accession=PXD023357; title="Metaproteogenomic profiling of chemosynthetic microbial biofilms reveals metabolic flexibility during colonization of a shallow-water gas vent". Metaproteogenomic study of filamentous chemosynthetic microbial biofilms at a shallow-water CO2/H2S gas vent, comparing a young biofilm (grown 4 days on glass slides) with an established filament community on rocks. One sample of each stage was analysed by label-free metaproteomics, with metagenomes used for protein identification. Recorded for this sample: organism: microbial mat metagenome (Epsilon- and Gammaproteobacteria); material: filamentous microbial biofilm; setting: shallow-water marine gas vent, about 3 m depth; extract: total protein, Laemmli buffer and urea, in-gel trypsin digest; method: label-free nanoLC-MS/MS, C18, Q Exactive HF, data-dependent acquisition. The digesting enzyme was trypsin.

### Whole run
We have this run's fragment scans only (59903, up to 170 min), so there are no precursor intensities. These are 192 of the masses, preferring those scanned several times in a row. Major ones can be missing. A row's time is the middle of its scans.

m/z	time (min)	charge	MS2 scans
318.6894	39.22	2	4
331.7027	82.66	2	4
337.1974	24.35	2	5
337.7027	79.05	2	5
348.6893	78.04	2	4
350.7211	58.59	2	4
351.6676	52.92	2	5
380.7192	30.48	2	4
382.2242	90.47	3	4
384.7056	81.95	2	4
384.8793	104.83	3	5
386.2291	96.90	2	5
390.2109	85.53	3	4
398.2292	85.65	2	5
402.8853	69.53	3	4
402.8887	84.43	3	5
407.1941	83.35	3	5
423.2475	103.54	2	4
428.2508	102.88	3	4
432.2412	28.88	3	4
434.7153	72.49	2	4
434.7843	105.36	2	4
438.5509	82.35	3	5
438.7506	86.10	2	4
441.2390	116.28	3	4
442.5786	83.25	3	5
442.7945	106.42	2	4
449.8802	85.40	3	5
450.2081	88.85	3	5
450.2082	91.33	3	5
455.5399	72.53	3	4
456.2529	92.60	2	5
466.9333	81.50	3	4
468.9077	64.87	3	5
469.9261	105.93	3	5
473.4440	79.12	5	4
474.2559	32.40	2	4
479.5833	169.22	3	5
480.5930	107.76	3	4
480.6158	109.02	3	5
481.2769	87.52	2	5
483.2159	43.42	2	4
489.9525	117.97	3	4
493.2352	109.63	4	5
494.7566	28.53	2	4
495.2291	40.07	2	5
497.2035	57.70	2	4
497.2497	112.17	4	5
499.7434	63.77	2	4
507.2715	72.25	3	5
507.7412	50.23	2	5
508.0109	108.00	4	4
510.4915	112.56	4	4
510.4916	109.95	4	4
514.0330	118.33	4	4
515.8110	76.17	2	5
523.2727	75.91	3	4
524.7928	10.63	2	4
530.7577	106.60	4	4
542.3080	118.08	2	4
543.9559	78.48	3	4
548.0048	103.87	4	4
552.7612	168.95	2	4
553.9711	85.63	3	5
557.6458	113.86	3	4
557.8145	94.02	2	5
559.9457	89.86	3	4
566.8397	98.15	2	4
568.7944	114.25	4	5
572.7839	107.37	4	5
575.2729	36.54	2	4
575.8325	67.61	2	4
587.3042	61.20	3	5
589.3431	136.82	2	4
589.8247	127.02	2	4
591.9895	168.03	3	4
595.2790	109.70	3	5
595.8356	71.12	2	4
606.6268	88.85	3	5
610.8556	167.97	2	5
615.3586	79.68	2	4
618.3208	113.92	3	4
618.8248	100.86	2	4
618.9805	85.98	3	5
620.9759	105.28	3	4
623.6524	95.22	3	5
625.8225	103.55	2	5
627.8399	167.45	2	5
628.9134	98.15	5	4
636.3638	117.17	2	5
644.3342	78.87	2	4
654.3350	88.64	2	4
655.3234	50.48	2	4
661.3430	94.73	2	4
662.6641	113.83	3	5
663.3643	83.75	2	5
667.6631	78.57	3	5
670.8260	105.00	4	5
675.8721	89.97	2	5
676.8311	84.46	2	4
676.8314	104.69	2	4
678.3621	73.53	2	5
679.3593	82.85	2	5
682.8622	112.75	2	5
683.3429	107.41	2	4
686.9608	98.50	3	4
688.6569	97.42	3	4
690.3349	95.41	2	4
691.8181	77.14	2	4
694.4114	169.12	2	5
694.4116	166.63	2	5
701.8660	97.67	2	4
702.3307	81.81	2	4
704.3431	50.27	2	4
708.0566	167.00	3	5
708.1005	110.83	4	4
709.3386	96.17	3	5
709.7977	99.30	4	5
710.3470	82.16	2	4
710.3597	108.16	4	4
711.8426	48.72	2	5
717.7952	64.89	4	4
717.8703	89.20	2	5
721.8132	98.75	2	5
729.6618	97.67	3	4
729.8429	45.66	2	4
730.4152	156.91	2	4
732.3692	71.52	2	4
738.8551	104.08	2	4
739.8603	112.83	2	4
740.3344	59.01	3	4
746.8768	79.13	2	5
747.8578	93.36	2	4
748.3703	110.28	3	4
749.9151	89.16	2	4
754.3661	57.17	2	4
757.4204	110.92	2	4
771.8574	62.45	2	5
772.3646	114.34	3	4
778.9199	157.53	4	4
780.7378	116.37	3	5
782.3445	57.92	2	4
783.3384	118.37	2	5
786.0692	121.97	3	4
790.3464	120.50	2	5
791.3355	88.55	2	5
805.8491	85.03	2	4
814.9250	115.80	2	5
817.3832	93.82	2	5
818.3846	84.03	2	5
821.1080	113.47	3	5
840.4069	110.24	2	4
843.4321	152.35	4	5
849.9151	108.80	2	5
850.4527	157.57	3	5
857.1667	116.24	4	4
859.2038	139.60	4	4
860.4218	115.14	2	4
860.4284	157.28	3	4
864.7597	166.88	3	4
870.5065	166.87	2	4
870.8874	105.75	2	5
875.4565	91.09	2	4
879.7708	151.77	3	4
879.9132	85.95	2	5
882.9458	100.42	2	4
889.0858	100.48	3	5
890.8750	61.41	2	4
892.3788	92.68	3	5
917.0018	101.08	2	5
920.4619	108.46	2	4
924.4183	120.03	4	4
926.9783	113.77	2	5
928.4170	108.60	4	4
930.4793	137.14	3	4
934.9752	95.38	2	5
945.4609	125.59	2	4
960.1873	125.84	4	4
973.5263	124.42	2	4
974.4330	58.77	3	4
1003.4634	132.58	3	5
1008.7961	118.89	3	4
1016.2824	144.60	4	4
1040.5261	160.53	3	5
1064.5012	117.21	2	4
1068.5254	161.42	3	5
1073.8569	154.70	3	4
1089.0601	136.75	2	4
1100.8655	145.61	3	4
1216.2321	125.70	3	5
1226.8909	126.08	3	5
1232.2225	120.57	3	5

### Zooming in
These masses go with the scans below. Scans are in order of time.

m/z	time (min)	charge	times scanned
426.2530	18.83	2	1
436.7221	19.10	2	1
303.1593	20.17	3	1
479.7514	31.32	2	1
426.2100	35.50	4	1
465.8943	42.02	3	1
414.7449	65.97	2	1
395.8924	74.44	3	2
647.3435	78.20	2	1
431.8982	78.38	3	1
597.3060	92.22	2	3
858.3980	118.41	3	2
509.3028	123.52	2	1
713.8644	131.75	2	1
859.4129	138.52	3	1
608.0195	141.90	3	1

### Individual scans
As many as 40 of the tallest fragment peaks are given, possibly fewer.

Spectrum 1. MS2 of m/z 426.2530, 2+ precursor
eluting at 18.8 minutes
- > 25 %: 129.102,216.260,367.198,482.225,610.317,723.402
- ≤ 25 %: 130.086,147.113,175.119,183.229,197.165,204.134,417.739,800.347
Interpreted peaks: [(129.102, "y1-H2O"), (130.086, "y1-NH3"), (147.113, "y1"), (204.134, "y2"), (367.198, "y3"), (417.739, "parent-NH3(2+)"), (482.225, "y4"), (610.317, "y5"), (723.402, "y6")]
Ranked matches: {"KLKDYGK": "99%"}

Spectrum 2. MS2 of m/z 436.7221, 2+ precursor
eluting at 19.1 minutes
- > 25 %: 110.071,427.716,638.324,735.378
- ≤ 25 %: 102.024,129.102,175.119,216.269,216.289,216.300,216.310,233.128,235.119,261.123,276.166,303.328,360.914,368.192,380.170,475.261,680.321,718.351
Interpreted peaks: [(110.071, "H immonium"), (175.119, "y1"), (235.119, "b2"), (368.192, "y6(2+)"), (427.716, "parent-H2O(2+)"), (638.324, "y5"), (718.351, "y6-NH3"), (735.378, "y6")]
Ranked matches: {"HPKDYGR": "55%"}

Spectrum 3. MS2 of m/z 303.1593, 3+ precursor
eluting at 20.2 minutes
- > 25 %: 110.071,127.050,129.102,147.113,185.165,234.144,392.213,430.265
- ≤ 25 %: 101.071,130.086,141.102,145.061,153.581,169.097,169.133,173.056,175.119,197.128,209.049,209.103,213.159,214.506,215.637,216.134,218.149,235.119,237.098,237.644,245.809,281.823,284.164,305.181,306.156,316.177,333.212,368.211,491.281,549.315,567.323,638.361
Interpreted peaks: [(110.071, "H immonium"), (129.102, "y1-H2O"), (130.086, "y1-NH3"), (141.102, "int. PA-CO"), (145.061, "a2"), (147.113, "y1"), (169.097, "int. PA"), (169.133, "int. PV-CO"), (173.056, "b2"), (197.128, "int. PV"), (209.103, "int. AH"), (215.637, "y4(2+)"), (216.134, "y2-H2O"), (234.144, "y2"), (235.119, "int. HP"), (245.809, "y7(3+)"), (284.164, "y5(2+)"), (306.156, "int. PAH"), (333.212, "y3"), (368.211, "y7(2+)"), (430.265, "y4"), (549.315, "y5-H2O"), (567.323, "y5"), (638.361, "y6")]
Ranked matches: {"GDPAHPVSK": "99%"}

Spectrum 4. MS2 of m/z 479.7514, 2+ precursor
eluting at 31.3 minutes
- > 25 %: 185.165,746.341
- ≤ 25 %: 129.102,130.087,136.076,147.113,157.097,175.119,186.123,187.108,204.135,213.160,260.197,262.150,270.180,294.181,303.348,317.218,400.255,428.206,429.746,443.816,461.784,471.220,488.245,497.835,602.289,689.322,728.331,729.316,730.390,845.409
Interpreted peaks: [(129.102, "int. VG-CO"), (157.097, "int. VG"), (175.119, "y1"), (185.165, "a2"), (213.160, "b2"), (262.150, "y2"), (270.180, "b3"), (471.220, "y4-NH3"), (488.245, "y4"), (602.289, "y5"), (689.322, "y6"), (728.331, "y7-H2O"), (729.316, "y7-NH3"), (746.341, "y7"), (845.409, "y8")]
Ranked matches: {"LVGSNPESR": "99%"}

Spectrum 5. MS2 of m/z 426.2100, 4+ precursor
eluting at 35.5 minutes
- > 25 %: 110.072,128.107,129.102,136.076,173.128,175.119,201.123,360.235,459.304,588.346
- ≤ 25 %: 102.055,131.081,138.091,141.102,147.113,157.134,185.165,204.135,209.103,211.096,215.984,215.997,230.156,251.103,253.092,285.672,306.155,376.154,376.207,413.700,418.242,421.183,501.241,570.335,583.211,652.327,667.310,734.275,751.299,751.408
Interpreted peaks: [(102.055, "E immonium"), (110.072, "H immonium"), (136.076, "Y immonium"), (173.128, "a2"), (175.119, "y1"), (201.123, "b2"), (209.103, "int. AH"), (230.156, "y4(2+)"), (253.092, "int. HD"), (285.672, "y5-H2O(2+)"), (306.155, "int. PAH"), (360.235, "y3"), (376.207, "y6(2+)"), (421.183, "int. PAHD"), (459.304, "y4"), (501.241, "y13(3+)"), (570.335, "y5-H2O"), (588.346, "y5"), (667.310, "y11(2+)"), (751.408, "y6")]
Ranked matches: {"VTPAHDTNDYEVGKR": "99%"}

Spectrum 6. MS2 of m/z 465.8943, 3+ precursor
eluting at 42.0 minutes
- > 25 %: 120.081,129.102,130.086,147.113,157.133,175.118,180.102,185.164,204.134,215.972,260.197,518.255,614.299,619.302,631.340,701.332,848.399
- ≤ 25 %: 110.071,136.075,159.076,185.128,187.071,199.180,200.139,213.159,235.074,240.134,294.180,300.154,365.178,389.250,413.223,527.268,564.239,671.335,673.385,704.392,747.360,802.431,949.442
Interpreted peaks: [(110.071, "H immonium"), (120.081, "F immonium"), (175.118, "y1"), (185.164, "a2"), (213.159, "b2"), (413.223, "y3"), (527.268, "y4"), (614.299, "y5"), (631.340, "b6-CH4SO"), (701.332, "y6"), (848.399, "y7"), (949.442, "y8")]
Ranked matches: {"VLM(ox)STFSSNTHR": "55%", "VIM(ox)STFSSNTHR": "45%"}
The I/L forms fit the peaks equally well.

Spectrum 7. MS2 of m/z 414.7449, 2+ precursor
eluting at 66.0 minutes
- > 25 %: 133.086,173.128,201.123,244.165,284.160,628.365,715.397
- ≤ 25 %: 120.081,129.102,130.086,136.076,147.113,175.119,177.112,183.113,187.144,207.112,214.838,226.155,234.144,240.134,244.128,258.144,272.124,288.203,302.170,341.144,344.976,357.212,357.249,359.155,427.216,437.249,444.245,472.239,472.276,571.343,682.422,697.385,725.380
Interpreted peaks: [(129.102, "y1-H2O"), (130.086, "y1-NH3"), (147.113, "y1"), (173.128, "a2"), (183.113, "b2-H2O"), (201.123, "b2"), (226.155, "y2-H2O"), (240.134, "b3-H2O"), (244.128, "int. SGV"), (244.165, "y2"), (258.144, "b3"), (272.124, "int. GVD"), (357.212, "b4"), (357.249, "y3"), (359.155, "int. SGVD"), (444.245, "a5"), (472.239, "b5"), (472.276, "y4"), (571.343, "y5"), (628.365, "y6"), (697.385, "y7-H2O"), (715.397, "y7")]
Ranked matches: {"ISGVDLPK": "99%"}

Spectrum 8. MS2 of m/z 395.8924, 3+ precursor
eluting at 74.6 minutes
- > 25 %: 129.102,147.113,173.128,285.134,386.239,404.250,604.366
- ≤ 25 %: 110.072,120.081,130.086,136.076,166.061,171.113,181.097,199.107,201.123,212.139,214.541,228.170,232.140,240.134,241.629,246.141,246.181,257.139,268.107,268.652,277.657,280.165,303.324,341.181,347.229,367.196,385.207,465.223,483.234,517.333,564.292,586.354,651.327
Interpreted peaks: [(110.072, "H immonium"), (120.081, "F immonium"), (129.102, "y1-H2O"), (130.086, "y1-NH3"), (147.113, "y1"), (171.113, "int. LG"), (173.128, "int. TV-CO"), (181.097, "int. PT-H2O"), (199.107, "int. PT"), (201.123, "int. TV"), (228.170, "y2-H2O"), (246.181, "y2"), (257.139, "a2"), (285.134, "b2"), (347.229, "y3"), (385.207, "int. PTVS"), (386.239, "y4-H2O"), (404.250, "y4"), (465.223, "b4-H2O"), (483.234, "b4"), (517.333, "y5"), (564.292, "b5-H2O"), (586.354, "y6-H2O"), (604.366, "y6"), (651.327, "b6-H2O")]
Ranked matches: {"FHPTVSLGTVK": "99%"}

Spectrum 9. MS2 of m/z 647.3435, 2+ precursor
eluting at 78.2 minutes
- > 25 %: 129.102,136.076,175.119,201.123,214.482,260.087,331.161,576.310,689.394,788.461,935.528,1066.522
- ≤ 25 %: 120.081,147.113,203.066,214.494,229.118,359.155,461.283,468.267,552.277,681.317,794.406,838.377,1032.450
Interpreted peaks: [(120.081, "F immonium"), (175.119, "y1"), (201.123, "int. LD-CO"), (203.066, "b2"), (229.118, "int. LD"), (260.087, "b3"), (331.161, "a4"), (359.155, "b4"), (461.283, "y4"), (468.267, "y8(2+)"), (576.310, "y5"), (689.394, "y6"), (788.461, "y7"), (935.528, "y8")]
Ranked matches: {"SDGVFVLDASKR": "99%"}

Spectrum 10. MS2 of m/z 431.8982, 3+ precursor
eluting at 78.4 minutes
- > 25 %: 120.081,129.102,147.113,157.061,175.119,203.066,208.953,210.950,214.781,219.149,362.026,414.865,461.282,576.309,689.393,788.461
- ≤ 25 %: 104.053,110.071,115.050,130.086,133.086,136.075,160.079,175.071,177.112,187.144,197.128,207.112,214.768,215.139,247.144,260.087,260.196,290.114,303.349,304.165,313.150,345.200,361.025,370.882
Same neutral mass as scan 9, at another charge and at about the same time. Recurring here: that scan's b2, b3, y1, y4, y5, y6 and y7.
Interpreted peaks: [(120.081, "F immonium"), (175.071, "a2"), (175.119, "y1"), (203.066, "b2"), (260.087, "b3"), (304.165, "int. GVF"), (345.200, "y6(2+)"), (461.282, "y4"), (576.309, "y5"), (689.393, "y6"), (788.461, "y7")]
Ranked matches: {"SDGVFVLDASKR": "99%"}

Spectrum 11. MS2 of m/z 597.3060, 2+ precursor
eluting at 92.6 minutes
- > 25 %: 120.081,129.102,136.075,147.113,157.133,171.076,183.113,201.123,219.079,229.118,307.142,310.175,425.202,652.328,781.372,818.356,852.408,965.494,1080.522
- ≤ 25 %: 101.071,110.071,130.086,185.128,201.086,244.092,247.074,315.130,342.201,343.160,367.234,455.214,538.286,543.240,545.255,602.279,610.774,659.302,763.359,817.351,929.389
Interpreted peaks: [(129.102, "y1-H2O"), (130.086, "y1-NH3"), (136.075, "Y immonium"), (147.113, "y1"), (157.133, "int. LA-CO"), (185.128, "int. LA"), (201.086, "int. AE"), (201.123, "a2"), (229.118, "b2"), (244.092, "int. EN"), (310.175, "y2"), (315.130, "int. AEN"), (342.201, "b3"), (343.160, "int. NID"), (425.202, "y3"), (538.286, "y4"), (652.328, "y5"), (763.359, "y6-H2O"), (781.372, "y6"), (852.408, "y7"), (965.494, "y8"), (1080.522, "y9")]
Ranked matches: {"LDLAENIDYK": "99%"}

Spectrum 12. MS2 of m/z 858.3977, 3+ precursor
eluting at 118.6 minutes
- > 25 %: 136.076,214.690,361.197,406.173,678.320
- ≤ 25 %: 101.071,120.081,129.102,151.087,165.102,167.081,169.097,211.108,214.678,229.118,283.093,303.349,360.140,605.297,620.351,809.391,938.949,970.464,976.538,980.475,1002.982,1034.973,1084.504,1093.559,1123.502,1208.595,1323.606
Interpreted peaks: [(101.071, "Q immonium"), (136.076, "Y immonium"), (406.173, "b3"), (678.320, "y5"), (970.464, "y16(2+)"), (980.475, "y8"), (1002.982, "y17-CH4SO(2+)"), (1034.973, "y17(2+)"), (1084.504, "y18(2+)"), (1093.559, "y9"), (1208.595, "y10"), (1323.606, "y11")]
Ranked matches: {"YNQVEM(ox)LN(deam)QIDDLSSKPNYER": "65%", "YNQVEM(ox)LNQ(deam)IDDLSSKPNYER": "20%"}
The doubt is over which residue is modified.

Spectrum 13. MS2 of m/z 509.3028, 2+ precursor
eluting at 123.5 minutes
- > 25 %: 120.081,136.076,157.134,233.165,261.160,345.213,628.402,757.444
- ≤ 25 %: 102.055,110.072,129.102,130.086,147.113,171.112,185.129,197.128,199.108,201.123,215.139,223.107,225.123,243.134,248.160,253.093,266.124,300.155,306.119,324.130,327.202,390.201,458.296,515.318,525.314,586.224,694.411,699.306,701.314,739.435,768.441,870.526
Interpreted peaks: [(102.055, "E immonium"), (120.081, "F immonium"), (129.102, "y1-H2O"), (130.086, "y1-NH3"), (147.113, "y1"), (171.112, "int. LG"), (199.108, "int. PT"), (215.139, "int. LE-CO"), (225.123, "int. LE-H2O"), (233.165, "a2"), (243.134, "int. LE"), (248.160, "y2"), (261.160, "b2"), (300.155, "int. ELG"), (327.202, "y3-H2O"), (345.213, "y3"), (390.201, "b3"), (458.296, "y4"), (515.318, "y5"), (628.402, "y6"), (739.435, "y7-H2O"), (757.444, "y7"), (870.526, "y8")]
Ranked matches: {"FLELGLPTK": "99%"}

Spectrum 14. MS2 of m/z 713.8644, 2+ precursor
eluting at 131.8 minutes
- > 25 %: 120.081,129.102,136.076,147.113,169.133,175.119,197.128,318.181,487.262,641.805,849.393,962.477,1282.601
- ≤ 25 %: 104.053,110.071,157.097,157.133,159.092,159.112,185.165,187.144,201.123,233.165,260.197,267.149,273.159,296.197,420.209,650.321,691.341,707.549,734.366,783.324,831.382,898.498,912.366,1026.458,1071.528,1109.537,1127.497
Interpreted peaks: [(120.081, "F immonium"), (129.102, "y1-H2O"), (147.113, "y1"), (318.181, "b3"), (420.209, "y4"), (734.366, "y8"), (831.382, "y9-H2O"), (849.393, "y9"), (962.477, "y10"), (1109.537, "y11")]
Ranked matches: {"LGFFLN(deam)GSGIGESK": "90%"}

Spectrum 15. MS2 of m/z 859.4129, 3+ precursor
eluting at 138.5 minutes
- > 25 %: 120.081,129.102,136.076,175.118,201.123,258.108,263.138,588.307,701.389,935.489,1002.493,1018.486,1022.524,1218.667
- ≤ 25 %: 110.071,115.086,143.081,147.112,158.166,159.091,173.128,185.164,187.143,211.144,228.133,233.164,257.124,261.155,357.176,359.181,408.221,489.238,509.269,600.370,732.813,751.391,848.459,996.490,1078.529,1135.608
Interpreted peaks: [(110.071, "H immonium"), (115.086, "a2"), (120.081, "F immonium"), (129.102, "y1-H2O"), (136.076, "Y immonium"), (143.081, "b2"), (147.112, "y1"), (159.091, "W immonium"), (258.108, "b3"), (261.155, "y2"), (408.221, "y3"), (509.269, "y4"), (751.391, "y6"), (996.490, "y17(2+)"), (1218.667, "y11")]
Ranked matches: {"AADYYYTGWHEPGSILEITFNK with an M+1 precursor": "90%"}

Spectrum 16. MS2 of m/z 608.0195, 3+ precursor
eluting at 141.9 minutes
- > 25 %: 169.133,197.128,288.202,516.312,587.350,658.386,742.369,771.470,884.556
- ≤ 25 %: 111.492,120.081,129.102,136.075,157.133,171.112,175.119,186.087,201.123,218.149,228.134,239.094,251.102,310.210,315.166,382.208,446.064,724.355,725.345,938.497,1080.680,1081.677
Interpreted peaks: [(169.133, "int. PV-CO"), (171.112, "int. AV"), (175.119, "y1"), (186.087, "int. GQ"), (197.128, "int. PV"), (201.123, "int. SL"), (228.134, "b2"), (288.202, "y2"), (310.210, "int. PVI"), (315.166, "b3"), (382.208, "int. GQPV"), (516.312, "y4"), (587.350, "y5"), (658.386, "y6"), (724.355, "b7-H2O"), (725.345, "b7-NH3"), (742.369, "b7"), (771.470, "y7"), (884.556, "y8"), (938.497, "b9"), (1080.680, "y10"), (1081.677, "y10 iso1")]
Ranked matches: {"INSLEGQPVILAAVELR": "99%"}

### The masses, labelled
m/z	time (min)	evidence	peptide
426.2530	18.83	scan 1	KLKDYGK
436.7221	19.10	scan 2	HPKDYGR (uncertain)
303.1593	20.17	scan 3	GDPAHPVSK
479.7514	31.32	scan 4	LVGSNPESR
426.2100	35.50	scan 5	VTPAHDTNDYEVGKR
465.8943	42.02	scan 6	VLM(ox)STFSSNTHR (I or L uncertain)
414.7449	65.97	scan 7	ISGVDLPK
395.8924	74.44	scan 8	FHPTVSLGTVK
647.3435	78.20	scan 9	SDGVFVLDASKR
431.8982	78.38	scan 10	SDGVFVLDASKR
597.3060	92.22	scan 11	LDLAENIDYK
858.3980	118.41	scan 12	YNQVEM(ox)LN(deam)QIDDLSSKPNYER (site uncertain)
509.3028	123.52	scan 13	FLELGLPTK
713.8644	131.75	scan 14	LGFFLN(deam)GSGIGESK
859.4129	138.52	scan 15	AADYYYTGWHEPGSILEITFNK with an M+1 precursor
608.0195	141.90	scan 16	INSLEGQPVILAAVELR